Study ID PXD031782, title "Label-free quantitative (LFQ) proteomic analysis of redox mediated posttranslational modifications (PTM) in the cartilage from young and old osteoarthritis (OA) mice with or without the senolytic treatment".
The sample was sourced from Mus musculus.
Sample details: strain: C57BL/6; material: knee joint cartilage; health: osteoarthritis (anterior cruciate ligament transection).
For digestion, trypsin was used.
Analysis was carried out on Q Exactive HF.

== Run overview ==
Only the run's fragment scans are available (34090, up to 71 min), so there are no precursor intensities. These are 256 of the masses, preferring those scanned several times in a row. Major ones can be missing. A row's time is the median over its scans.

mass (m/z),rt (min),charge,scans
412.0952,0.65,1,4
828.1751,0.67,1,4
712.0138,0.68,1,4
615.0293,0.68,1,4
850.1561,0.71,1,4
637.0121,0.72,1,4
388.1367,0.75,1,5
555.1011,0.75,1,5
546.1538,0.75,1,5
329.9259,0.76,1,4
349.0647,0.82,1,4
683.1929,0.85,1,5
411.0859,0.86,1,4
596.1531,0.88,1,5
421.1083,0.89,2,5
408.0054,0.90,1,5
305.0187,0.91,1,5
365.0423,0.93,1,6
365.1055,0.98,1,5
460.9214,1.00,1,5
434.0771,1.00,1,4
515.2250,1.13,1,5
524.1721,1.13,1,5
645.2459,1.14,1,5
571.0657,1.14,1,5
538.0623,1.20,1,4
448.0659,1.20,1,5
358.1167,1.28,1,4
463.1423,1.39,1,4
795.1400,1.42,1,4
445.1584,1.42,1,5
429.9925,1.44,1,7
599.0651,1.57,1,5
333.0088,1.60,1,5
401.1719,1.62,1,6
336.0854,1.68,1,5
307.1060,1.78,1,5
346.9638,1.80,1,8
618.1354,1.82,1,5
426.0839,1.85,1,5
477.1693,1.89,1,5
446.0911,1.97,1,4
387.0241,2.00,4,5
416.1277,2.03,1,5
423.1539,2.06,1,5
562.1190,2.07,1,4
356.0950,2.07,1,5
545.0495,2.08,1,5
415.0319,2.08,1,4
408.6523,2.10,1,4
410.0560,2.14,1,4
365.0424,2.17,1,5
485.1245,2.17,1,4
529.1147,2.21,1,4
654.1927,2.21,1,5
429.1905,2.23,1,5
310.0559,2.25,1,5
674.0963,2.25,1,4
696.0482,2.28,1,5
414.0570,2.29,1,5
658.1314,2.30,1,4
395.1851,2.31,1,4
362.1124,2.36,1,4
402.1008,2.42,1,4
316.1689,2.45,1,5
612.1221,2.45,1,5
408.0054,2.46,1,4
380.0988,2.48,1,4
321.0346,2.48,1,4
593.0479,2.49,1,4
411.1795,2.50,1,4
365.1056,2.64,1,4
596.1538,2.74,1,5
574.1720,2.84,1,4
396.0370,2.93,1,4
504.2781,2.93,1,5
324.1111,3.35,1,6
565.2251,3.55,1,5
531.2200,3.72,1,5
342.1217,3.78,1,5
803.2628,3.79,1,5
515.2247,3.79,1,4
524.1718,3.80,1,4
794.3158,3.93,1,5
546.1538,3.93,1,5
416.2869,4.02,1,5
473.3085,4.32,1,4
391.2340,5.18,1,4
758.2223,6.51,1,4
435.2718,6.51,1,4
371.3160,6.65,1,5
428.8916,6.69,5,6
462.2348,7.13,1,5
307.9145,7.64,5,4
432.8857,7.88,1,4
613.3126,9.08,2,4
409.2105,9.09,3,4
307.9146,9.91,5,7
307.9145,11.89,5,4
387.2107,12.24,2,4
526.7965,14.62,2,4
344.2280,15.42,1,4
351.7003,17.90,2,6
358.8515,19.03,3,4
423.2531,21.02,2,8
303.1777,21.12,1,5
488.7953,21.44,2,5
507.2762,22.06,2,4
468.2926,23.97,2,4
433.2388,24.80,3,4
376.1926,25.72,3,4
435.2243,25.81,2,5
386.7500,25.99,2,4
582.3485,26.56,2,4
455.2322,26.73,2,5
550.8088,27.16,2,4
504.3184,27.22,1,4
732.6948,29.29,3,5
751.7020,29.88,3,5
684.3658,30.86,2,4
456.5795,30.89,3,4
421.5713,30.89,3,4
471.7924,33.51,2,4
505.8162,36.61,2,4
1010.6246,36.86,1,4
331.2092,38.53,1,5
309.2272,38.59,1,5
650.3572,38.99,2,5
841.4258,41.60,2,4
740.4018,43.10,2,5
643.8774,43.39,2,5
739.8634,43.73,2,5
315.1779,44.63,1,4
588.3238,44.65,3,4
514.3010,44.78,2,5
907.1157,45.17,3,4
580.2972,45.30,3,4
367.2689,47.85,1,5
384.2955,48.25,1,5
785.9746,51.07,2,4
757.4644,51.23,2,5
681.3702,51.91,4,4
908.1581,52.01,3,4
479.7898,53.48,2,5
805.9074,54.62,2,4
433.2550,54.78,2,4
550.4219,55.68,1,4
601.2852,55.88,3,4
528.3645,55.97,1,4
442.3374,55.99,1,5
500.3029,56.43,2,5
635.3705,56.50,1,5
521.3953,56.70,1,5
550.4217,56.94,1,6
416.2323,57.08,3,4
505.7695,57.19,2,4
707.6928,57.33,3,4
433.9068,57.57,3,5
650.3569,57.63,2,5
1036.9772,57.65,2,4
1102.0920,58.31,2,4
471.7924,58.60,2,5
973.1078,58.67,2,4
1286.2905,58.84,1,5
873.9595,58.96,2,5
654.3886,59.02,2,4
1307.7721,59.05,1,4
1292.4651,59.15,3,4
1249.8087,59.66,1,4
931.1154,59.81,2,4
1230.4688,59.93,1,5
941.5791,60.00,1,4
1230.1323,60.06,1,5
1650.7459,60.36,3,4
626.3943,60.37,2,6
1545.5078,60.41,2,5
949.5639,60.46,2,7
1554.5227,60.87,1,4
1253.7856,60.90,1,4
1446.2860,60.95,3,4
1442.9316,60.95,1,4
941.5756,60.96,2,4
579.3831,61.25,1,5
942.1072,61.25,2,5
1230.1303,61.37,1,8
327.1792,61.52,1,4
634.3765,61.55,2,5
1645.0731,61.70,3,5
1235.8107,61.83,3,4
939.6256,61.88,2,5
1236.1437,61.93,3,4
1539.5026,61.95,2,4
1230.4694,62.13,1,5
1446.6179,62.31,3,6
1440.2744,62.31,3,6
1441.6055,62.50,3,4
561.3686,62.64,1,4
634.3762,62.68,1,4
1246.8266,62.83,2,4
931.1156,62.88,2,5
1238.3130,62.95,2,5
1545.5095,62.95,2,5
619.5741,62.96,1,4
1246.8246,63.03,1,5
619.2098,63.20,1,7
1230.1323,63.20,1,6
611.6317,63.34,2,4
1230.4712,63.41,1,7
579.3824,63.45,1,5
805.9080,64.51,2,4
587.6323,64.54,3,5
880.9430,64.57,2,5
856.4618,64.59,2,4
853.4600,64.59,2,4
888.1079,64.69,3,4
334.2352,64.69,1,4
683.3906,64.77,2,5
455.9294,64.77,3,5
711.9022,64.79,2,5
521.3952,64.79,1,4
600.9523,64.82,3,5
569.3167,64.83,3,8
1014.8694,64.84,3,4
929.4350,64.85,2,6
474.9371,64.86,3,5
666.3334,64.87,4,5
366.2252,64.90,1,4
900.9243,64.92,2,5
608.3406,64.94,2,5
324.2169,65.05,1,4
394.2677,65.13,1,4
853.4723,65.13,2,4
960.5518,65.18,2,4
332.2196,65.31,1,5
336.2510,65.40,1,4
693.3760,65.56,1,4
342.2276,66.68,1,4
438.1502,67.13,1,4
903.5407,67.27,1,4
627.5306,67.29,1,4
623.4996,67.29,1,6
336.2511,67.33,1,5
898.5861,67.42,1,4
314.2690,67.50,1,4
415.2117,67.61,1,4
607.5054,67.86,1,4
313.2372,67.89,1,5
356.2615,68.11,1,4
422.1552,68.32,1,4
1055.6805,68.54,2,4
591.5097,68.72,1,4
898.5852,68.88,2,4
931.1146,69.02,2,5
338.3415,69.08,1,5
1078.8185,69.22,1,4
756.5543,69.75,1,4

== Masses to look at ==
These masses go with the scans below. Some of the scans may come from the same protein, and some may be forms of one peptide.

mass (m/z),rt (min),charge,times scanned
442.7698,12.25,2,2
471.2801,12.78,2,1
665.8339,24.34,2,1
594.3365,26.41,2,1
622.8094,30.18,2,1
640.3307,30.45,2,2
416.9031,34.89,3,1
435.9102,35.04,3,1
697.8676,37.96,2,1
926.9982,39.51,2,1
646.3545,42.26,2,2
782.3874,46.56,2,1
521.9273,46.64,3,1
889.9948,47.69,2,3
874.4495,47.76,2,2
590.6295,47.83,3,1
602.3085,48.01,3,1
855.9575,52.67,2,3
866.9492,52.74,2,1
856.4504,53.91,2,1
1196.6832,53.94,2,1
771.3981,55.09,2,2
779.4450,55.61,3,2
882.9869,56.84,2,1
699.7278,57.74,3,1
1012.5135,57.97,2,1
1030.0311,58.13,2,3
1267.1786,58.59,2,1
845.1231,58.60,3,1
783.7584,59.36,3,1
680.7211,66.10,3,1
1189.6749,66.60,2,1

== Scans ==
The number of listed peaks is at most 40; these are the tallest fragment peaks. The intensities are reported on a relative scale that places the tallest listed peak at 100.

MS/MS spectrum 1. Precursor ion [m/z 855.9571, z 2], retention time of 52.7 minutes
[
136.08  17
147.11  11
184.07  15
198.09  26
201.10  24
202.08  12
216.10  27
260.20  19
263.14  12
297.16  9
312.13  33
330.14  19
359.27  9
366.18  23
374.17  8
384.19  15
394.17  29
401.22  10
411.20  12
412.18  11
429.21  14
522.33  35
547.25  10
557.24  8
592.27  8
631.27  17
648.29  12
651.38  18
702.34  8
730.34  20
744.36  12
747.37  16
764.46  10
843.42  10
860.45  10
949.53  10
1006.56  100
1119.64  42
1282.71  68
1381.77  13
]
Fragment matches: 147.11 y1+ +K | 260.20 y2+ +L | 359.27 y3+ +V | 522.33 y4+ +Y | 651.38 y5+ +E | 764.46 y6+ +L | 949.53 y8+ +NA | 1006.56 y9+ +G | 1119.64 y10+ +I | 1282.71 y11+ +Y | 1381.77 y12+ +V | 202.08 b3+ +GGS | 330.14 b4+ +Q | 429.21 b5+ +V | 592.27 b6+ +Y | 184.07 b3-H2O+ | 312.13 b4-H2O+ | 411.20 b5-H2O+ | 412.18 b5-NH3+ | 744.36 b8-H2O+ | 401.22 a5+ | 198.09 internal SQ-H2O | 216.10 internal SQ | 263.14 internal VY | 136.08 imm(Y)
ID: GGSQVYIGNALEYVLK (confidence 99%)

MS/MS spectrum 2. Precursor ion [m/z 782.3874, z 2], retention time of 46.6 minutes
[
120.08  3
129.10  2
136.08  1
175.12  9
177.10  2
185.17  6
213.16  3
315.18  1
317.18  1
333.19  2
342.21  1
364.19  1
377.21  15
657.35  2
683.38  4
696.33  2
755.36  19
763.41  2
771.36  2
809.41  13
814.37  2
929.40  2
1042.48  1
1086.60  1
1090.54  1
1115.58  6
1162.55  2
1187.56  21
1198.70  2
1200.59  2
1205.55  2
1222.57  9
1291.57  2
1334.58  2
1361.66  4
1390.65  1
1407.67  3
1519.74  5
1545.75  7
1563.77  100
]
Fragment matches: 175.12 y1+ +R | 377.21 y3+ +TT | 696.33 y6+ +GFD | 809.41 y7+ +I | 1222.57 y10+ +YLD[Cation:Na] | 213.16 b2+ +IV | 342.21 b3+ +E | 755.36 b6+ +YLD[Cation:Na] | 1187.56 b10+ | 929.40 y8-NH3+ | 1042.48 y9-NH3+ | 1205.55 y10-NH3+ | 1334.58 y11-NH3+ | 185.17 a2+ | 1563.77 precursor+ | 364.19 internal LD[Cation:Na]I | 120.08 imm(F) | 136.08 imm(Y)
ID: IVEYLDIGFDTTR + a sodium ion in place of a proton (+21.982 Da) (site open) (confidence 90%)

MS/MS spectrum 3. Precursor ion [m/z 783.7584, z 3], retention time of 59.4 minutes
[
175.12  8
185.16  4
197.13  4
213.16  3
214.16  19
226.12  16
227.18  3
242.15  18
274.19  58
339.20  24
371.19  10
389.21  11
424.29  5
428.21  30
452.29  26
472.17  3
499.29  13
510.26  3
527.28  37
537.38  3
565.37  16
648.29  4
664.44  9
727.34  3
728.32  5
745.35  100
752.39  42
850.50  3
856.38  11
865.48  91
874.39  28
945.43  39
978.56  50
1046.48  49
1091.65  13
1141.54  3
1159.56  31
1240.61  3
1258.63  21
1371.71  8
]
Fragment matches: 175.12 y1+ +R | 274.19 y2+ +V | 389.21 y3+ +D | 648.29 y6+ +SGD | 745.35 y7+ +P | 874.39 y8+ +E | 945.43 y9+ +A | 1046.48 y10+ +T | 1159.56 y11+ +L | 1258.63 y12+ +V | 1371.71 y13+ +I | 242.15 b2+ +[Carbamidomethyl]-IA | 371.19 b3+ +E | 428.21 b4+ +G | 527.28 b5+ +V | 752.39 b7+ +PQ | 865.48 b8+ +L | 978.56 b9+ +L | 1091.65 b10+ +I | 727.34 y7-H2O+ | 728.32 y7-NH3+ | 856.38 y8-H2O+ | 1240.61 y12-H2O+ | 214.16 a2+ | 499.29 a5+ | 185.16 internal IV-CO | 197.13 internal VP | 213.16 internal IV | 226.12 internal PQ | 227.18 internal LL | 339.20 internal PQL | 452.29 internal PQLL | 472.17 internal PSGDD | 565.37 internal PQLLI | 664.44 internal PQLLIV
ID: [Carbamidomethyl]-IAEGVPQLLIVLTAEPSGDDVR (confidence 75%)

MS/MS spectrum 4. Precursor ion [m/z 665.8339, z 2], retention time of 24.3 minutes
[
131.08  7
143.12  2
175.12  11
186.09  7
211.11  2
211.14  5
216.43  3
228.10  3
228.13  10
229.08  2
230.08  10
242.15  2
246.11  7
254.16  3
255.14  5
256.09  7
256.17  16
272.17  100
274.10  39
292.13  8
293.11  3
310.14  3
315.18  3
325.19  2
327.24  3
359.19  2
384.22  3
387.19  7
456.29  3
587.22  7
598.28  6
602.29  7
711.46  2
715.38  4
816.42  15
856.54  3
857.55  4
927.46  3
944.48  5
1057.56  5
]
Fragment matches: 175.12 y1+ +R | 272.17 y2+ +P | 602.29 y5+ +TND | 715.38 y6+ +I | 816.42 y7+ +T | 1057.56 y9+ +LQ | 274.10 b2+ +[Carbamidomethyl]-TD | 387.19 b3+ +L | 944.48 b8+ | 254.16 y2-H2O+ | 255.14 y2-NH3+ | 256.09 b2-H2O+ | 598.28 b5-H2O+ | 131.08 a1+ | 246.11 a2+ | 359.19 a3+ | 230.08 internal ND | 242.15 internal LQ
ID: [Carbamidomethyl]-TDLQTITNDPR (confidence 70%)

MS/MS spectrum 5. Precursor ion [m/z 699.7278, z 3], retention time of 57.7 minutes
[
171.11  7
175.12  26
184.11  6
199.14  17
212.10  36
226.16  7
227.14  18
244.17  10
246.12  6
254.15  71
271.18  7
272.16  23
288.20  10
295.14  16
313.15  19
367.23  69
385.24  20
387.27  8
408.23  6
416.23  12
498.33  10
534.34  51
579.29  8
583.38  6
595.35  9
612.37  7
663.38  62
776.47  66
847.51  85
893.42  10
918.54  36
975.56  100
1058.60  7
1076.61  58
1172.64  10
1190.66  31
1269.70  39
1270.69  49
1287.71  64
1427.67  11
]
Fragment matches: 175.12 y1+ +R | 288.20 y2+ +L | 387.27 y3+ +V | 534.34 y4+ +F | 663.38 y5+ +E | 776.47 y6+ +L | 847.51 y7+ +A | 918.54 y8+ +A | 975.56 y9+ +G | 1076.61 y10+ +T | 1190.66 y11+ +N | 1287.71 y12+ +P | 171.11 b1+ +[Carbamidomethyl]-L | 272.16 b2+ +T | 385.24 b3+ +L | 498.33 b4+ +L | 612.37 b6+ +GG | 271.18 y2-NH3+ | 1058.60 y10-H2O+ | 1172.64 y11-H2O+ | 1269.70 y12-H2O+ | 254.15 b2-H2O+ | 367.23 b3-H2O+ | 244.17 a2+ | 184.11 internal PN-CO | 212.10 internal PN | 295.14 internal TPN-H2O | 313.15 internal TPN
ID: [Carbamidomethyl]-LTLLGGPTPNTGAALEFVLR (confidence 85%)

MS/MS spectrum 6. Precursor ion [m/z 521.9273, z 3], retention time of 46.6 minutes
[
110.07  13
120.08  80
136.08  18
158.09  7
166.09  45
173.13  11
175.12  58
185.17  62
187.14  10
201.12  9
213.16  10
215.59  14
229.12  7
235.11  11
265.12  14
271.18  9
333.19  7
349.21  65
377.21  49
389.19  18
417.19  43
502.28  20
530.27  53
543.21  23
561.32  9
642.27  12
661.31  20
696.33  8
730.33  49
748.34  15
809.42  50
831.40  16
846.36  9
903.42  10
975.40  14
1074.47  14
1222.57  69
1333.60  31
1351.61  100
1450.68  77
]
The same neutral mass as scan 2, at another charge and at about the same time. Recurring here: scan 2's b2+, y1+, y3+, y6+, y7+ and y10+.
Fragment matches: 175.12 y1+ +R | 377.21 y3+ +TT | 696.33 y6+ +GFD | 809.42 y7+ +I | 1222.57 y10+ +YLD[Cation:Na] | 1351.61 y11+ +E | 1450.68 y12+ +V | 213.16 b2+ +IV | 158.09 y1-NH3+ | 1333.60 y11-H2O+ | 185.17 a2+ | 201.12 internal VE-CO | 229.12 internal VE | 543.21 internal EYLD[Cation:Na] | 120.08 imm(F) | 136.08 imm(Y)
ID: IVEYLDIGFDTTR plus a sodium ion in place of a proton (+21.982 Da), site not determined (confidence 90%)

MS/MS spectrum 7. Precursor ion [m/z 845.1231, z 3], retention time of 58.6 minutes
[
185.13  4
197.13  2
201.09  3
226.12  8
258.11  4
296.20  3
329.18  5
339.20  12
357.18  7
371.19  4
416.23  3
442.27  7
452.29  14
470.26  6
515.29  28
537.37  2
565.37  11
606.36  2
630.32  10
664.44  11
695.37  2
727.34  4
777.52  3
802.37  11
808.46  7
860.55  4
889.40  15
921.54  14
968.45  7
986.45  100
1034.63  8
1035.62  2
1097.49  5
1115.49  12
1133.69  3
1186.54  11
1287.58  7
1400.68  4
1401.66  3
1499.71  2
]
Fragment matches: 416.23 y4+ | 515.29 y5+ +V | 630.32 y6+ +D | 802.37 y8+ +GD | 889.40 y9+ +S | 986.45 y10+ +P | 1115.49 y11+ +E | 1186.54 y12+ +A | 1287.58 y13+ +T | 1400.68 y14+ +L | 1499.71 y15+ +V | 185.13 b2+ +IA | 371.19 b4+ +EG | 470.26 b5+ +V | 695.37 b7+ +PQ | 808.46 b8+ +L | 921.54 b9+ +L | 1034.63 b10+ +I | 1133.69 b11+ +V | 727.34 y7-H2O+ | 968.45 y10-H2O+ | 1097.49 y11-H2O+ | 442.27 a5+ | 197.13 internal VP | 201.09 internal AE | 226.12 internal PQ | 258.11 internal AEG | 339.20 internal PQL | 357.18 internal AEGV | 452.29 internal PQLL | 565.37 internal PQLLI | 664.44 internal PQLLIV
ID: IAEGVPQLLIVLTAEPSGDDVRGPS (confidence 99%)

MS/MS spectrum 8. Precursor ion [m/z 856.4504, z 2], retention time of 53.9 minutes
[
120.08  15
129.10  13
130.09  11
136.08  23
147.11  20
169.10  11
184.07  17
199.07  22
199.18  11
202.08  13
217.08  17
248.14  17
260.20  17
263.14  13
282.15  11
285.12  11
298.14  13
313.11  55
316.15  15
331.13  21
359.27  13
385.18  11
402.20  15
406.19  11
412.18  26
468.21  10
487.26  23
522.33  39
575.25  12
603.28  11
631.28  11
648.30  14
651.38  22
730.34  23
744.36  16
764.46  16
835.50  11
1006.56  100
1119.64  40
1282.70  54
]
Compared with scan 1, this peptide measures about 0.99 Da heavier. The peaks in common include that scan's y2+, y3+, y4+, y5+, y6+, y9+, y10+ and y11+. Moved by the same mass: that scan's b4+ to 331.13.
Fragment matches: 147.11 y1+ +K | 260.20 y2+ +L | 359.27 y3+ +V | 522.33 y4+ +Y | 651.38 y5+ +E | 764.46 y6+ +L | 835.50 y7+ +A | 1006.56 y9+ +GN | 1119.64 y10+ +I | 1282.70 y11+ +Y | 202.08 b3+ +GGS | 331.13 b4+ +Q[Deamidated] | 129.10 y1-H2O+ | 130.09 y1-NH3+ | 184.07 b3-H2O+ | 313.11 b4-H2O+ | 412.18 b5-H2O+ | 575.25 b6-H2O+ | 199.07 internal SQ[Deamidated]-H2O | 217.08 internal SQ[Deamidated] | 263.14 internal VY | 298.14 internal SQ[Deamidated]V-H2O | 316.15 internal SQ[Deamidated]V | 136.08 imm(Y)
ID: GGSQ[Deamidated]VYIGNALEYVLK (confidence 99%)

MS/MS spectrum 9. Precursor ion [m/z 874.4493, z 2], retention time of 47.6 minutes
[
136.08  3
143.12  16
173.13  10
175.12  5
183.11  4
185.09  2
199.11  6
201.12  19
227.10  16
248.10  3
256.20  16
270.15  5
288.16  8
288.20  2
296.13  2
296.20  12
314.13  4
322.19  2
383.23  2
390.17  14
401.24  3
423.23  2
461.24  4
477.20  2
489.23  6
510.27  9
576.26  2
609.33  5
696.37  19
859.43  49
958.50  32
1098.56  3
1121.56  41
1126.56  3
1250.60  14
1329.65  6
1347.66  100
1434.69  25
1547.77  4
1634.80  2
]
Fragment matches: 175.12 y1+ +R | 322.19 y2+ +F | 423.23 y3+ +T | 510.27 y4+ +S | 609.33 y5+ +V | 696.37 y6+ +S | 859.43 y7+ +Y | 958.50 y8+ +V | 1121.56 y9+ +Y | 1250.60 y10+ +E | 1347.66 y11+ +P | 1434.69 y12+ +S | 1547.77 y13+ +L | 1634.80 y14+ +S | 201.12 b2+ +IS | 401.24 b4+ +LS | 1329.65 y11-H2O+ | 183.11 b2-H2O+ | 296.20 b3-H2O+ | 383.23 b4-H2O+ | 173.13 a2+ | 185.09 internal SP | 199.11 internal PE-CO | 227.10 internal PE | 270.15 internal SLS-H2O | 288.16 internal SLS | 296.13 internal SPE-H2O | 314.13 internal SPE | 390.17 internal PEY | 477.20 internal SPEY | 489.23 internal PEYV | 136.08 imm(Y)
ID: ISLSPEYVYSVSTFR (confidence 99%)

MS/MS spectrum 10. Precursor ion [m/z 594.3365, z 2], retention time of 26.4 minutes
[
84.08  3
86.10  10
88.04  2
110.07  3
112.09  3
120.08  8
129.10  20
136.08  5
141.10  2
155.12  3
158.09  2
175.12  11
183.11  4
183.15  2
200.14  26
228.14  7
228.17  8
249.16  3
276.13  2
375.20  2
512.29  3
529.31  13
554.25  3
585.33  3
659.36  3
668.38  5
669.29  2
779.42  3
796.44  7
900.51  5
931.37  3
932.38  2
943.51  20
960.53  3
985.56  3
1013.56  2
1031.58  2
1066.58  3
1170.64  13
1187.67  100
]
Fragment matches: 175.12 y1+ +R | 529.31 y5+ | 960.53 y8+ +FQR | 228.14 b2+ +NI | 375.20 b3+ +F | 659.36 b5+ +QR | 1013.56 b9+ | 158.09 y1-NH3+ | 512.29 y5-NH3+ | 668.38 y6-NH3+ | 796.44 y7-NH3+ | 943.51 y8-NH3+ | 200.14 a2+ | 985.56 a9+ | 585.33 precursor-H2O++ | 1187.67 precursor+ | 86.10 imm(L/I) | 112.09 imm(R-NH3) | 120.08 imm(F)
ID: NIFQRPLGSR (confidence 90%)

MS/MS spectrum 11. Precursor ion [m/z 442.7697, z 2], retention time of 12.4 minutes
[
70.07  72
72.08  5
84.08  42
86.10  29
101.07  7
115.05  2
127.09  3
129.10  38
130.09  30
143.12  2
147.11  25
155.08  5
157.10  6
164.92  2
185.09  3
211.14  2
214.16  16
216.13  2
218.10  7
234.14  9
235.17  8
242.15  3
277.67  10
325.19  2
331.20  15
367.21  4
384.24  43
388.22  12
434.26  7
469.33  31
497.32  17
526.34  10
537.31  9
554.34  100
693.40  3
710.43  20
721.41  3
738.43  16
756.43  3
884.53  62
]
Fragment matches: 147.11 y1+ +K | 234.14 y2+ +S | 331.20 y3+ +P | 388.22 y4+ +G | 384.24 b3+ +RLN | 497.32 b4+ +I | 554.34 b5+ +G | 277.67 b5++ | 738.43 b7+ +PS | 129.10 y1-H2O+ | 130.09 y1-NH3+ | 216.13 y2-H2O+ | 242.15 y5-H2O++ | 710.43 y7-H2O+ | 367.21 b3-NH3+ | 537.31 b5-NH3+ | 469.33 a4+ | 526.34 a5+ | 434.26 precursor-NH3++ | 884.53 precursor+ | 127.09 internal GP-CO | 155.08 internal GP | 157.10 internal PS-CO | 185.09 internal PS | 70.07 imm(P) | 84.08 imm(K-NH3) | 86.10 imm(L/I)
ID: RLNIGPSK (confidence 99%)

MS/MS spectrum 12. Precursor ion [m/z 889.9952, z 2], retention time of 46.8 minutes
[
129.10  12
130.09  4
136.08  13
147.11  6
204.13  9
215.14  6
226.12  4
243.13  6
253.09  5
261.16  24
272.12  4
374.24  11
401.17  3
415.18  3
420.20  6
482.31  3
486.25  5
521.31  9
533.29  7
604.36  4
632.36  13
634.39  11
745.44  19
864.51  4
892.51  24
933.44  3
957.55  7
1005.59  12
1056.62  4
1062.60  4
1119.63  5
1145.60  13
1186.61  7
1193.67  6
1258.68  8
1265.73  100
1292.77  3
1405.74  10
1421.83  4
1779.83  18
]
Fragment matches: 147.11 y1+ +K | 204.13 y2+ +G | 261.16 y3+ +G | 374.24 y4+ +L | 521.31 y5+ +F | 1265.73 y11+ | 1421.83 y13+ +GV | 243.13 b2+ +IE | 415.18 b4+ +DG | 933.44 b8+ | 1145.60 b10+ +LV | 1258.68 b11+ +L | 1405.74 b12+ +F | 129.10 y1-H2O+ | 130.09 y1-NH3+ | 215.14 a2+ | 226.12 internal PQ | 272.12 internal DGV | 401.17 internal EDGV | 420.20 internal PQH[Carbamidomethyl] | 533.29 internal PQH[Carbamidomethyl]L | 632.36 internal PQH[Carbamidomethyl]LV | 745.44 internal PQH[Carbamidomethyl]LVL
ID: IEDGVPQH[Carbamidomethyl]LVLFLGGK (confidence 70%)

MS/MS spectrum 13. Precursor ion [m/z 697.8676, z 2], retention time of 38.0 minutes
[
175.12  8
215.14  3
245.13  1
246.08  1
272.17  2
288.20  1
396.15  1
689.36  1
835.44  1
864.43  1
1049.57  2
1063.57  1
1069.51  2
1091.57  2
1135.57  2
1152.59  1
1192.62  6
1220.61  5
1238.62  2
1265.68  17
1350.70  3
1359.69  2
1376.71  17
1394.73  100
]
Fragment matches: no assignments
ID: no confident match

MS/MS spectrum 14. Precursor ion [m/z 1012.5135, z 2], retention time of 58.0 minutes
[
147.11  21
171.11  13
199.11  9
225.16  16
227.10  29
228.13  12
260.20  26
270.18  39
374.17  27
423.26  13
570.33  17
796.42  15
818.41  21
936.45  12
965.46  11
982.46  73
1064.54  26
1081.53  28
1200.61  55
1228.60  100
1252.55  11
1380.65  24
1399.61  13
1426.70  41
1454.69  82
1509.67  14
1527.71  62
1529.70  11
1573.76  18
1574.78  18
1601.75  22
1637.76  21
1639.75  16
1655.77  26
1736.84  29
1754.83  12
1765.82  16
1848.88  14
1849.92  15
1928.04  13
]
Fragment matches: no assignments
ID: unknown

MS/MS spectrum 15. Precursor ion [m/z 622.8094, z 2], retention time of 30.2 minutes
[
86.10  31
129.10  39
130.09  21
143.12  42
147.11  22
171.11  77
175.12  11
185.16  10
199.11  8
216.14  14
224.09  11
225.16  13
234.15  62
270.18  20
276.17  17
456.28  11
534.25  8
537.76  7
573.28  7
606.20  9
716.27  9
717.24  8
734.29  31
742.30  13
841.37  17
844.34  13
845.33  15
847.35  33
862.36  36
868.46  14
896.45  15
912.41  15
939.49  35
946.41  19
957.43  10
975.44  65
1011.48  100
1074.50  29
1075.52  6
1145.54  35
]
Fragment matches: 147.11 y1+ +K | 234.15 y2+ +S | 734.29 y6+ | 862.36 y7+ +Q | 975.44 y8+ +I | 1074.50 y9+ +V | 537.76 y9++ | 1145.54 y10+ +A | 573.28 y10++ | 171.11 b2+ +VA | 270.18 b3+ +V | 896.45 b8+ | 1011.48 b9+ +D | 129.10 y1-H2O+ | 130.09 y1-NH3+ | 216.14 y2-H2O+ | 844.34 y7-H2O+ | 845.33 y7-NH3+ | 957.43 y8-H2O+ | 143.12 a2+ | 868.46 a8+ | 86.10 imm(L/I)
ID: VAVIQFSEDSK with a sodium ion in place of a proton (+21.982 Da); the site is not settled (confidence 90%)

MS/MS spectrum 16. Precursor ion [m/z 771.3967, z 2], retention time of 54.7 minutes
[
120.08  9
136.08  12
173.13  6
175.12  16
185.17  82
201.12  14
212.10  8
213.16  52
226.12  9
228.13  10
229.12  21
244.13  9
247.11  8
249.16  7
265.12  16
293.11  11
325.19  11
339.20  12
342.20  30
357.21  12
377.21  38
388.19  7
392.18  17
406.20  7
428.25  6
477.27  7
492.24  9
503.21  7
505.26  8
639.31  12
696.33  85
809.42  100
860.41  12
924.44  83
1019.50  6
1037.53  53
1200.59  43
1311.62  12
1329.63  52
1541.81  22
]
Relative to scan 6, this peptide measures about 21.98 Da lighter. Recurring here: scan 6's b2+, y1+, y3+, y6+ and y7+. Shifted by that mass: that scan's y10+ to 1200.59, y11+ to 1329.63.
Fragment matches: 175.12 y1+ +R | 377.21 y3+ +TT | 492.24 y4+ +D | 639.31 y5+ +F | 696.33 y6+ +G | 809.42 y7+ +I | 924.44 y8+ +D | 1037.53 y9+ +L | 1200.59 y10+ +Y | 1329.63 y11+ +E | 213.16 b2+ +IV | 342.20 b3+ +E | 505.26 b4+ +Y | 1311.62 y11-H2O+ | 185.17 a2+ | 477.27 a4+ | 201.12 internal VE-CO | 229.12 internal VE | 265.12 internal EY-CO | 293.11 internal EY | 388.19 internal EYL-H2O | 392.18 internal VEY | 406.20 internal EYL | 120.08 imm(F) | 136.08 imm(Y)
ID: IVEYLDIGFDTTR (confidence 99%)

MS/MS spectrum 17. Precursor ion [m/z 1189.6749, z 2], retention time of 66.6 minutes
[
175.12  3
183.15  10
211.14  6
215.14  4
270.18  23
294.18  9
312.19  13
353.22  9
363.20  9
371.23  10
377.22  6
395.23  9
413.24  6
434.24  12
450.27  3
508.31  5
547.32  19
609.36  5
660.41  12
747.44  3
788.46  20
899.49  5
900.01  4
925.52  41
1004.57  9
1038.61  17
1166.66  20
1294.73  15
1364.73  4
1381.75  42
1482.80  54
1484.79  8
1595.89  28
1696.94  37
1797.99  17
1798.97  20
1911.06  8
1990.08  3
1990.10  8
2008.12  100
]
Fragment matches: 175.12 y1+ +R | 363.20 y3+ +ST | 434.24 y4+ +A | 547.32 y5+ +L | 660.41 y6+ +I | 788.46 y7+ +Q | 925.52 y8+ +H | 1038.61 y9+ +I | 1166.66 y10+ +Q | 1294.73 y11+ +Q | 1381.75 y12+ +S | 1482.80 y13+ +T | 1595.89 y14+ +L | 1696.94 y15+ +T | 1797.99 y16+ +T | 899.49 y16++ | 1911.06 y17+ +I | 2008.12 y18+ +P | 1004.57 y18++ | 270.18 b2+ +[Carbamyl]-LL | 371.23 b3+ +T | 1364.73 y12-NH3+ | 1990.10 y18-H2O+ | 353.22 b3-H2O+ | 450.27 b4-H2O+ | 183.15 internal PI-CO | 211.14 internal PI | 215.14 internal LT | 294.18 internal LTP-H2O | 312.19 internal LTP | 413.24 internal TPIT
ID: [Carbamyl]-LLTPITTLTSQQIHQILASTR (confidence 80%)

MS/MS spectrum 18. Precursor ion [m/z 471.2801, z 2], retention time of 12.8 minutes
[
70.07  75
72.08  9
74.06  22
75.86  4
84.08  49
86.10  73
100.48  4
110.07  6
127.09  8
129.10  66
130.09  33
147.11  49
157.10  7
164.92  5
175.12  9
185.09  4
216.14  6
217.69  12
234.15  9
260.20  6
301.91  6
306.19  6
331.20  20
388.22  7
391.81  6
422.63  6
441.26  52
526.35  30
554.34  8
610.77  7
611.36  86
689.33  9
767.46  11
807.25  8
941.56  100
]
Against scan 11, the neutral mass is about 57.02 Da heavier. The peaks in common include scan 11's y1+, y2+, y3+ and y4+. Moved by the same mass, divided by the ion's charge: that scan's b3+ to 441.26, b4+ to 554.34, b5+ to 611.36, b5++ to 306.19.
Fragment matches: 147.11 y1+ +K | 234.15 y2+ +S | 331.20 y3+ +P | 388.22 y4+ +G | 441.26 b3+ +[Carbamidomethyl]-RLN | 554.34 b4+ +I | 611.36 b5+ +G | 306.19 b5++ | 129.10 y1-H2O+ | 130.09 y1-NH3+ | 216.14 y2-H2O+ | 526.35 a4+ | 941.56 precursor+ | 157.10 internal PS-CO | 185.09 internal PS | 70.07 imm(P) | 84.08 imm(K-NH3) | 86.10 imm(L/I)
ID: [Carbamidomethyl]-RLNIGPSK (confidence 70%)

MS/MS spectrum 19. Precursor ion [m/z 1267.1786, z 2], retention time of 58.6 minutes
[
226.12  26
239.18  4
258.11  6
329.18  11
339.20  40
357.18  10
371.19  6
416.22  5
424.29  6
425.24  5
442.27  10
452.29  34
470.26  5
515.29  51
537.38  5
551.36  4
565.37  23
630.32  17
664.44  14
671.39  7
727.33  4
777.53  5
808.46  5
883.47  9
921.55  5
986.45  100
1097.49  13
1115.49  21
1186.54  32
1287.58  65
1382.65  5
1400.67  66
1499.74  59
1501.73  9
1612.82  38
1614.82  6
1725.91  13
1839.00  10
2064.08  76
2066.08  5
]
The same neutral mass as scan 7, in a different charge state and at about the same time. Recurring here: that scan's y5+, y6+, y10+, y11+, y12+, y13+, y14+ and y15+.
Fragment matches: 416.22 y4+ | 515.29 y5+ +V | 630.32 y6+ +D | 986.45 y10+ | 1115.49 y11+ +E | 1186.54 y12+ +A | 1287.58 y13+ +T | 1400.67 y14+ +L | 1499.74 y15+ +V | 1612.82 y16+ +I | 1725.91 y17+ +L | 1839.00 y18+ +L | 2064.08 y20+ +PQ | 371.19 b4+ | 470.26 b5+ +V | 808.46 b8+ +PQL | 921.55 b9+ +L | 727.33 y7-H2O+ | 1097.49 y11-H2O+ | 1382.65 y14-H2O+ | 442.27 a5+ | 226.12 internal PQ | 258.11 internal AEG | 339.20 internal PQL | 357.18 internal AEGV | 452.29 internal PQLL | 565.37 internal PQLLI | 664.44 internal PQLLIV
ID: IAEGVPQLLIVLTAEPSGDDVRGPS (confidence 99%)

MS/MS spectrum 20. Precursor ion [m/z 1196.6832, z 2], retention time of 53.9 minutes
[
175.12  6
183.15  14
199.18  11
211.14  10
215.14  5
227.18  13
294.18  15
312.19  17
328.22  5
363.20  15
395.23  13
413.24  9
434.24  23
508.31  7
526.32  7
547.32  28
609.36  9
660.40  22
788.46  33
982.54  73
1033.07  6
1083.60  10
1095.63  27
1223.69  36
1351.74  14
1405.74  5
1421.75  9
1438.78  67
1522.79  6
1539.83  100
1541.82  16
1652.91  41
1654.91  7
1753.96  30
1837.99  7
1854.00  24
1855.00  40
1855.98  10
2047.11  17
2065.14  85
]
Fragment matches: 175.12 y1+ +R | 363.20 y3+ +ST | 434.24 y4+ +A | 547.32 y5+ +L | 660.40 y6+ +I | 788.46 y7+ +Q | 982.54 y8+ +H[Carbamidomethyl] | 1095.63 y9+ +I | 1223.69 y10+ +Q | 1351.74 y11+ +Q | 1438.78 y12+ +S | 1539.83 y13+ +T | 1652.91 y14+ +L | 1753.96 y15+ +T | 1855.00 y16+ +T | 2065.14 y18+ +PI | 1033.07 y18++ | 1083.60 y19++ +T | 227.18 b2+ +LL | 328.22 b3+ +T | 1421.75 y12-NH3+ | 1522.79 y13-NH3+ | 1837.99 y16-NH3+ | 199.18 a2+ | 183.15 internal PI-CO | 211.14 internal PI | 215.14 internal LT | 294.18 internal LTP-H2O | 312.19 internal LTP | 413.24 internal TPIT | 526.32 internal PITTL
ID: LLTPITTLTSQQIH[Carbamidomethyl]QILASTR (confidence 90%)

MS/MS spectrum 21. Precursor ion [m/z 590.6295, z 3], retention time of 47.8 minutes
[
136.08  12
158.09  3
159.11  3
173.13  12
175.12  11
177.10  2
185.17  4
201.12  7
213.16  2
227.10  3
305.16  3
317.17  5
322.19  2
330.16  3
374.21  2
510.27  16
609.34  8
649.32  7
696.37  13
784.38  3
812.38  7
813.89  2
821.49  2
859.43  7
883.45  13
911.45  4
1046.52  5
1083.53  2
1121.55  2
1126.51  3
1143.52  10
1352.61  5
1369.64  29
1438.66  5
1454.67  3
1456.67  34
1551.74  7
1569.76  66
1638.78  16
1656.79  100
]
Relative to scan 9, the neutral mass is about 21.98 Da heavier. Shared peaks include that scan's b2+, y1+, y2+, y4+, y5+, y6+ and y7+. Shifted by that mass: scan 9's y11+ to 1369.64, y12+ to 1456.67, y13+ to 1569.76, y14+ to 1656.79.
Fragment matches: 175.12 y1+ +R | 322.19 y2+ +F | 510.27 y4+ +ST | 609.34 y5+ +V | 696.37 y6+ +S | 859.43 y7+ +Y | 1369.64 y11+ | 1456.67 y12+ +S | 1569.76 y13+ +L | 1656.79 y14+ +S | 201.12 b2+ +IS | 649.32 b6+ | 812.38 b7+ +Y | 911.45 b8+ +V | 158.09 y1-NH3+ | 305.16 y2-NH3+ | 1352.61 y11-NH3+ | 1438.66 y12-H2O+ | 1551.74 y13-H2O+ | 1638.78 y14-H2O+ | 1143.52 b10-H2O+ | 173.13 a2+ | 784.38 a7+ | 883.45 a8+ | 136.08 imm(Y)
ID: ISLSPEYVYSVSTFR plus a sodium ion in place of a proton (+21.982 Da), site not determined (confidence 90%)

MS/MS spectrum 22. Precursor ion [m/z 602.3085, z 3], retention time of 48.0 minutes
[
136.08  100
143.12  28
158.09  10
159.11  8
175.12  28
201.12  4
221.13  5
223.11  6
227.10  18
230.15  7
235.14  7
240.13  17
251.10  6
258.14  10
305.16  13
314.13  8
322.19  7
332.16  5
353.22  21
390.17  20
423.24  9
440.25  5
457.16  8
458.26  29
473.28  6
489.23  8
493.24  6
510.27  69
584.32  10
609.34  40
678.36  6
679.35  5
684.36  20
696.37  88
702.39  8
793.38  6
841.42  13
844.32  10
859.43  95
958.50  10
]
Compared with scan 9, the neutral mass is about 57.02 Da heavier. The peaks in common include that scan's y1+, y2+, y3+, y4+, y5+, y6+, y7+ and y8+. Shifted by that mass: scan 9's b2+ to 258.14, b4+ to 458.26.
Fragment matches: 175.12 y1+ +R | 322.19 y2+ +F | 423.24 y3+ +T | 510.27 y4+ +S | 609.34 y5+ +V | 696.37 y6+ +S | 859.43 y7+ +Y | 958.50 y8+ +V | 258.14 b2+ +[Carbamidomethyl]-IS | 458.26 b4+ +LS | 684.36 b6+ +PE | 158.09 y1-NH3+ | 305.16 y2-NH3+ | 493.24 y4-NH3+ | 678.36 y6-H2O+ | 679.35 y6-NH3+ | 841.42 y7-H2O+ | 240.13 b2-H2O+ | 353.22 b3-H2O+ | 440.25 b4-H2O+ | 143.12 a1+ | 230.15 a2+ | 201.12 internal SL | 223.11 internal YS-CO | 227.10 internal PE | 251.10 internal YS | 314.13 internal SPE | 390.17 internal PEY | 489.23 internal PEYV | 136.08 imm(Y)
ID: [Carbamidomethyl]-ISLSPEYVYSVSTFR (confidence 75%)

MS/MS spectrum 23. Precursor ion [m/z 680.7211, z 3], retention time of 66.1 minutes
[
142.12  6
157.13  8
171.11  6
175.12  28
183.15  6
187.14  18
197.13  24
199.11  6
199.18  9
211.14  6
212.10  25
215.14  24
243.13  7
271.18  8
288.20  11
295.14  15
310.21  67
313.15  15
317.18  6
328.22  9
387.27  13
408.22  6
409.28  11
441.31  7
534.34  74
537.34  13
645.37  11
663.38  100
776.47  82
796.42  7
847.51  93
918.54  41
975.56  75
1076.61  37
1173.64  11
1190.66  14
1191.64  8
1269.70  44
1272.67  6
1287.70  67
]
Compared with scan 5, this peptide measures about 57.02 Da lighter. The peaks in common include that scan's y5+, y6+, y7+, y8+, y9+, y10+, y11+ and y12+. Moved by the same mass: scan 5's b2+ to 215.14, b3+ to 328.22, b4+ to 441.31.
Fragment matches: 175.12 y1+ +R | 288.20 y2+ +L | 387.27 y3+ +V | 534.34 y4+ +F | 663.38 y5+ +E | 776.47 y6+ +L | 847.51 y7+ +A | 918.54 y8+ +A | 975.56 y9+ +G | 1076.61 y10+ +T | 1190.66 y11+ +N | 1287.70 y12+ +P | 215.14 b2+ +LT | 328.22 b3+ +L | 441.31 b4+ +L | 271.18 y2-NH3+ | 645.37 y5-H2O+ | 1269.70 y12-H2O+ | 197.13 b2-H2O+ | 310.21 b3-H2O+ | 537.34 b6-H2O+ | 187.14 a2+ | 171.11 internal LG | 199.11 internal PT | 212.10 internal PN | 243.13 internal LE | 295.14 internal TPN-H2O | 313.15 internal TPN
ID: LTLLGGPTPNTGAALEFVLR (confidence 99%)

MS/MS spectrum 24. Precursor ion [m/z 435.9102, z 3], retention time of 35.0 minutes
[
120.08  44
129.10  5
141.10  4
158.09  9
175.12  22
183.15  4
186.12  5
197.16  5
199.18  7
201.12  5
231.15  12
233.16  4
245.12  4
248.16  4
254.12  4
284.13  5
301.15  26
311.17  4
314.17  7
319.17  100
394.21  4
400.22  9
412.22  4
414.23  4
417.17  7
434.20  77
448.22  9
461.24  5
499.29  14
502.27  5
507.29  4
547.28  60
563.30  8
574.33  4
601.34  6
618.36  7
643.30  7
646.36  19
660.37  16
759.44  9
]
Fragment matches: 175.12 y1+ +R | 319.17 y3+ +GS | 434.20 y4+ +D | 547.28 y5+ +I | 660.37 y6+ +L | 186.12 b1+ +[Carbamidomethyl]-K | 301.15 b2+ +D | 400.22 b3+ +V | 499.29 b4+ +V | 646.36 b5+ +F | 759.44 b6+ +L | 158.09 y1-NH3+ | 245.12 y2-NH3+ | 417.17 y4-NH3+ | 618.36 a5+ | 314.17 internal DVV | 461.24 internal DVVF | 120.08 imm(F)
ID: [Carbamidomethyl]-KDVVFLIDGSR (confidence 80%)

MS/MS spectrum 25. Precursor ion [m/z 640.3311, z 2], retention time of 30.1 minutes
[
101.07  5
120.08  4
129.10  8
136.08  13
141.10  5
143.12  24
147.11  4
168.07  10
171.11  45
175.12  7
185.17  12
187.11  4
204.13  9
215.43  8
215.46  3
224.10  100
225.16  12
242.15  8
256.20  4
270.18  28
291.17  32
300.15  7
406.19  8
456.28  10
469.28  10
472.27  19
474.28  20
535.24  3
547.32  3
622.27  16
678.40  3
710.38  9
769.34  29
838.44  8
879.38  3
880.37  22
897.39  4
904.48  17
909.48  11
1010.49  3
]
Relative to scan 15, this peptide measures about 35.04 Da heavier. Recurring here: scan 15's b2+ and b3+. Shifted by that mass: scan 15's y6+ to 769.34, y7+ to 897.39.
Fragment matches: 204.13 y1+ +K[Carbamidomethyl] | 291.17 y2+ +S | 406.19 y3+ +D | 535.24 y4+ +E | 622.27 y5+ +S | 769.34 y6+ +F | 897.39 y7+ +Q | 171.11 b2+ +VA | 270.18 b3+ +V | 187.11 y1-NH3+ | 879.38 y7-H2O+ | 880.37 y7-NH3+ | 143.12 a2+ | 242.15 internal IQ | 101.07 imm(Q) | 120.08 imm(F)
ID: VAVIQFSEDSK[Carbamidomethyl] (confidence 60%); VAVIQFSED[Carbamidomethyl]SK (confidence 5%)

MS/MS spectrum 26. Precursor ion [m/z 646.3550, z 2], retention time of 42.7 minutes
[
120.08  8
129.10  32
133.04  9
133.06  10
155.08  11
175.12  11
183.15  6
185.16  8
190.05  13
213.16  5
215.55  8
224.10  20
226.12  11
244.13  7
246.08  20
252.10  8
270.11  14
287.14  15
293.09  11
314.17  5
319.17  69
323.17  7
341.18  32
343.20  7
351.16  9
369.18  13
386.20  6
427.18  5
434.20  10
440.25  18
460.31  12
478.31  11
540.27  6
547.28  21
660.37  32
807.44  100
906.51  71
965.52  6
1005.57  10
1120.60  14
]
Fragment matches: 175.12 y1+ +R | 319.17 y3+ +GS | 434.20 y4+ +D | 547.28 y5+ +I | 660.37 y6+ +L | 807.44 y7+ +F | 906.51 y8+ +V | 1005.57 y9+ +V | 1120.60 y10+ +D | 287.14 b2+ +[Carbamyl]-KD | 386.20 b3+ +V | 270.11 b2-NH3+ | 369.18 b3-NH3+ | 314.17 internal DVV | 120.08 imm(F)
ID: [Carbamyl]-KDVVFLIDGSR (confidence 90%)

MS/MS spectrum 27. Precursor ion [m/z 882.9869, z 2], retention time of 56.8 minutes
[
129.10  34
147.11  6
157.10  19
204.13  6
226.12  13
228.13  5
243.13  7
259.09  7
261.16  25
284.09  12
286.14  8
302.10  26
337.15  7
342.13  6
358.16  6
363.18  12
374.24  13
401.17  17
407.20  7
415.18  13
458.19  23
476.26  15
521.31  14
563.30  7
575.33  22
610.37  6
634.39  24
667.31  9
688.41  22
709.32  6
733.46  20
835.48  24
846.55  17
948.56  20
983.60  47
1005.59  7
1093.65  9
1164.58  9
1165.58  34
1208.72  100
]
Fragment matches: 147.11 y1+ +K | 204.13 y2+ +G | 261.16 y3+ +G | 374.24 y4+ +L | 521.31 y5+ +F | 634.39 y6+ +L | 733.46 y7+ +V | 846.55 y8+ +L | 983.60 y9+ +H | 1208.72 y11+ +PQ | 157.10 b1+ +[Carbamyl]-I | 286.14 b2+ +E | 401.17 b3+ +D | 458.19 b4+ +G | 129.10 a1+ | 226.12 internal PQ | 228.13 internal LGG | 284.09 internal EDG-H2O | 302.10 internal EDG | 363.18 internal PQH | 476.26 internal PQHL | 575.33 internal PQHLV | 688.41 internal PQHLVL
ID: [Carbamyl]-IEDGVPQHLVLFLGGK (confidence 90%)

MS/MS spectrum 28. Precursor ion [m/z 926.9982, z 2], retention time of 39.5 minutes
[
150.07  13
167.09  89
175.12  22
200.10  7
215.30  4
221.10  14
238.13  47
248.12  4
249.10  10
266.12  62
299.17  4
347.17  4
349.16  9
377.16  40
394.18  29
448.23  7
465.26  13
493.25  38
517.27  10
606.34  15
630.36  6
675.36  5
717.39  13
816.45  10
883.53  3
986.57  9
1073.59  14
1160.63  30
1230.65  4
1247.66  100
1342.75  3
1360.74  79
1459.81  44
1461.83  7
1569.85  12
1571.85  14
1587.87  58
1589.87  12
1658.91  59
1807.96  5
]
Fragment matches: 175.12 y1+ +R | 347.17 y3+ +GD | 517.27 y5+ +GI | 630.36 y6+ +L | 717.39 y7+ +S | 816.45 y8+ +V | 986.57 y10+ +GI | 1073.59 y11+ +S | 1160.63 y12+ +S | 1247.66 y13+ +S | 1360.74 y14+ +I | 1459.81 y15+ +V | 1587.87 y16+ +Q | 1658.91 y17+ +A | 266.12 b2+ +[Carbamidomethyl]-HA | 394.18 b3+ +Q | 493.25 b4+ +V | 606.34 b5+ +I | 1569.85 y16-H2O+ | 248.12 b2-H2O+ | 377.16 b3-NH3+ | 675.36 b6-H2O+ | 167.09 a1+ | 238.13 a2+ | 465.26 a4+ | 200.10 internal AQ | 299.17 internal AQV
ID: [Carbamidomethyl]-HAQVISSSGIVSLGIGDR (confidence 65%); H[Carbamidomethyl]AQVISSSGIVSLGIGDR (confidence 25%)

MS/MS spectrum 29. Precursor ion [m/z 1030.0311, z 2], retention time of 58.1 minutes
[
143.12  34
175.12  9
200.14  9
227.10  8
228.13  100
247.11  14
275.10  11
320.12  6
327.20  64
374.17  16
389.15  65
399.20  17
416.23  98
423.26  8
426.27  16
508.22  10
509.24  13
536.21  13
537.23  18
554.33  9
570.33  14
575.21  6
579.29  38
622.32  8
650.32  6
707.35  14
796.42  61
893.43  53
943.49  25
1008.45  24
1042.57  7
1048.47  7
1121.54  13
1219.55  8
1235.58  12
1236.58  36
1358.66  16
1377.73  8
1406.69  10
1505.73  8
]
Fragment matches: 423.26 y3+ +YLK | 570.33 y4+ +F | 796.42 y6+ +PE | 943.49 y7+ +F | 1042.57 y8+ +V | 1358.66 y11+ +SND | 1505.73 y12+ +F | 228.13 b2+ +[Carbamidomethyl]-IG | 327.20 b3+ +V | 426.27 b4+ +V | 554.33 b5+ +Q | 143.12 a1+ | 200.14 a2+ | 227.10 internal PE | 374.17 internal FPE | 650.32 internal PEFYL
ID: [Carbamidomethyl]-IGVVQFSNDVFPEFYLK (confidence 75%)

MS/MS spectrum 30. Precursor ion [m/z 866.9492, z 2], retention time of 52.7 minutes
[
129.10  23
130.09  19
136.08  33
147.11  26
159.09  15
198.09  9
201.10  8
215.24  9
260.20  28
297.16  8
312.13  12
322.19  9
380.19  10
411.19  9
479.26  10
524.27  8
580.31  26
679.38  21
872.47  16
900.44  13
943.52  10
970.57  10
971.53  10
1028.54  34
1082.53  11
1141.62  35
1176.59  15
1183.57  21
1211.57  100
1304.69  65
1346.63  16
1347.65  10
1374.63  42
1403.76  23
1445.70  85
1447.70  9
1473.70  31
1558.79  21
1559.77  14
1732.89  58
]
Against scan 1, the neutral mass is about 21.98 Da heavier. Recurring here: that scan's y1+ and y2+. Shifted by that mass: scan 1's y9+ to 1028.54, y10+ to 1141.62, y11+ to 1304.69, y12+ to 1403.76.
Fragment matches: 147.11 y1+ +K | 260.20 y2+ +L | 1028.54 y9+ | 1141.62 y10+ +I | 1304.69 y11+ +Y | 1403.76 y12+ +V | 1211.57 b12+ | 1374.63 b13+ +Y | 1473.70 b14+ +V | 129.10 y1-H2O+ | 130.09 y1-NH3+ | 312.13 b4-H2O+ | 1183.57 a12+ | 1445.70 a14+ | 1732.89 precursor+ | 136.08 imm(Y)
ID: GGSQVYIGNALEYVLK plus a sodium ion in place of a proton (+21.982 Da), site not determined (confidence 90%)

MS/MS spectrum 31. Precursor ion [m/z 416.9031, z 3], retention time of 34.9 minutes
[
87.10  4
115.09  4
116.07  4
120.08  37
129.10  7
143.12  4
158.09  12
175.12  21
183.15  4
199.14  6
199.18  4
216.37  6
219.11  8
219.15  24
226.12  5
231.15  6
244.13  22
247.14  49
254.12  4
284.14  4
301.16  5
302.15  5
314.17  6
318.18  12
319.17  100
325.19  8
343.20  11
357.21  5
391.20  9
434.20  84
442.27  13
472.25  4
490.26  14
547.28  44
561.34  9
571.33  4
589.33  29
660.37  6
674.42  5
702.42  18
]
Relative to scan 26, this peptide measures about 43.01 Da lighter. Shared peaks include that scan's y1+, y3+, y4+, y5+ and y6+. Shifted by that mass: scan 26's b2+ to 244.13, b3+ to 343.20.
Fragment matches: 175.12 y1+ +R | 319.17 y3+ +GS | 434.20 y4+ +D | 547.28 y5+ +I | 660.37 y6+ +L | 244.13 b2+ +KD | 343.20 b3+ +V | 442.27 b4+ +V | 589.33 b5+ +F | 702.42 b6+ +L | 158.09 y1-NH3+ | 301.16 y3-H2O+ | 302.15 y3-NH3+ | 226.12 b2-H2O+ | 325.19 b3-H2O+ | 561.34 a5+ | 674.42 a6+ | 199.14 internal VV | 219.15 internal VF-CO | 247.14 internal VF | 314.17 internal DVV | 120.08 imm(F)
ID: KDVVFLIDGSR (confidence 99%)

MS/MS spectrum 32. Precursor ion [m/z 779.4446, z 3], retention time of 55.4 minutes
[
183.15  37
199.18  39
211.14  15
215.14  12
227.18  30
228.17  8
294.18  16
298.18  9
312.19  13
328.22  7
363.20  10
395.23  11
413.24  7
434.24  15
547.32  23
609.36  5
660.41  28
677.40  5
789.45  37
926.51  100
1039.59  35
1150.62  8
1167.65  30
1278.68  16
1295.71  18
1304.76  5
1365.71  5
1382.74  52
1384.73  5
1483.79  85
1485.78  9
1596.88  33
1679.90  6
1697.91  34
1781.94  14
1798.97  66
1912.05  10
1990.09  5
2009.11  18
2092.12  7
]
Compared with scan 20, this peptide measures about 56.04 Da lighter. Recurring here: scan 20's b2+, b3+, y3+, y4+, y5+ and y6+. Moved by the same mass: that scan's y8+ to 926.51, y9+ to 1039.59, y10+ to 1167.65, y11+ to 1295.71, y12+ to 1382.74.
Fragment matches: 363.20 y3+ +STR | 434.24 y4+ +A | 547.32 y5+ +L | 660.41 y6+ +I | 789.45 y7+ +Q[Deamidated] | 395.23 y7++ | 926.51 y8+ +H | 1039.59 y9+ +I | 1167.65 y10+ +Q | 1295.71 y11+ +Q | 1382.74 y12+ +S | 1483.79 y13+ +T | 1596.88 y14+ +L | 1697.91 y15+ +T | 1798.97 y16+ +T | 1912.05 y17+ +I | 2009.11 y18+ +P | 227.18 b2+ +LL | 328.22 b3+ +T | 1150.62 y10-NH3+ | 1278.68 y11-NH3+ | 1365.71 y12-NH3+ | 1679.90 y15-H2O+ | 1781.94 y16-NH3+ | 2092.12 y19-H2O+ | 199.18 a2+ | 183.15 internal PI-CO | 211.14 internal PI | 215.14 internal LT | 294.18 internal LTP-H2O | 312.19 internal LTP | 413.24 internal TPIT
ID: LLTPITTLTSQQIHQ[Deamidated]ILASTR (confidence 99%)

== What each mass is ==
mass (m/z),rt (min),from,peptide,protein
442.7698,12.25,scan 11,RLNIGPSK,Col6a3
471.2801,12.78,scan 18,[Carbamidomethyl]-RLNIGPSK (uncertain),"Col6a3, if the peptide is right"
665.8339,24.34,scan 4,[Carbamidomethyl]-TDLQTITNDPR (uncertain),"Col6a3, if the peptide is right"
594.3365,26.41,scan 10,NIFQRPLGSR,Col6a3
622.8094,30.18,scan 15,VAVIQFSEDSK + a sodium ion in place of a proton (+21.982 Da) (site open),Col6a3
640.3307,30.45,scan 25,VAVIQFSEDSK[Carbamidomethyl] (uncertain),"Col6a3, if the peptide is right"
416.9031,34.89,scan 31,KDVVFLIDGSR,Col6a3
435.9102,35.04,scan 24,[Carbamidomethyl]-KDVVFLIDGSR (uncertain),"Col6a3, if the peptide is right"
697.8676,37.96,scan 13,unknown,-
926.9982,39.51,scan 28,[Carbamidomethyl]-HAQVISSSGIVSLGIGDR (site uncertain),Col6a3
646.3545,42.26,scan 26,[Carbamyl]-KDVVFLIDGSR,Col6a3
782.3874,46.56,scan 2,IVEYLDIGFDTTR + a sodium ion in place of a proton (+21.982 Da) (site open),Col6a3
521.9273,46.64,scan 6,IVEYLDIGFDTTR + a sodium ion in place of a proton (+21.982 Da) (site open),Col6a3
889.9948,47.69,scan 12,IEDGVPQH[Carbamidomethyl]LVLFLGGK (uncertain),"Col6a3, if the peptide is right"
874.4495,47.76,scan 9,ISLSPEYVYSVSTFR,Col6a3
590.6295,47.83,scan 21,"ISLSPEYVYSVSTFR and a sodium ion in place of a proton (+21.982 Da), position not fixed by the fragments",Col6a3
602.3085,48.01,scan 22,[Carbamidomethyl]-ISLSPEYVYSVSTFR (uncertain),"Col6a3, if the peptide is right"
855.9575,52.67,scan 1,GGSQVYIGNALEYVLK,Col6a3
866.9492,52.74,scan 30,"GGSQVYIGNALEYVLK plus a sodium ion in place of a proton (+21.982 Da), site not determined",Col6a3
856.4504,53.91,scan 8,GGSQ[Deamidated]VYIGNALEYVLK,Col6a3
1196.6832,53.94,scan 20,LLTPITTLTSQQIH[Carbamidomethyl]QILASTR,Col6a3
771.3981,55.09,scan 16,IVEYLDIGFDTTR,Col6a3
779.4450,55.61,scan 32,LLTPITTLTSQQIHQ[Deamidated]ILASTR,Col6a3
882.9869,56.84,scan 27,[Carbamyl]-IEDGVPQHLVLFLGGK,Col6a3
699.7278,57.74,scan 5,[Carbamidomethyl]-LTLLGGPTPNTGAALEFVLR,Col6a3
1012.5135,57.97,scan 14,unknown,-
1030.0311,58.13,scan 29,[Carbamidomethyl]-IGVVQFSNDVFPEFYLK (uncertain),"Col6a3, if the peptide is right"
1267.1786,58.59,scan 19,IAEGVPQLLIVLTAEPSGDDVRGPS,Col6a3
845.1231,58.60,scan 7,IAEGVPQLLIVLTAEPSGDDVRGPS,Col6a3
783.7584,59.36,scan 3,[Carbamidomethyl]-IAEGVPQLLIVLTAEPSGDDVR (uncertain),"Col6a3, if the peptide is right"
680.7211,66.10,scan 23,LTLLGGPTPNTGAALEFVLR,Col6a3
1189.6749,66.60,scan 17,[Carbamyl]-LLTPITTLTSQQIHQILASTR (uncertain),"Col6a3, if the peptide is right"

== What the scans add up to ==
- Scans 1, 2, 5, 6, 7, 8, 9, 10, 11, 15, 16, 19, 20, 21, 23, 26, 27, 28, 30, 31 and 32: 12 peptides of Collagen alpha-3(VI) chain (Col6a3, E9PWQ3). These scans cover residues 1095-1114, 1125-1149, 1229-1239, 1255-1278, 1303-1328, 1378-1392, 1401-1421, 1462-1469, 1533-1548 and 1556-1573 of its 3284 residues. Scans 3, 4, 12, 17, 18, 22, 24, 25 and 29 may belong here too.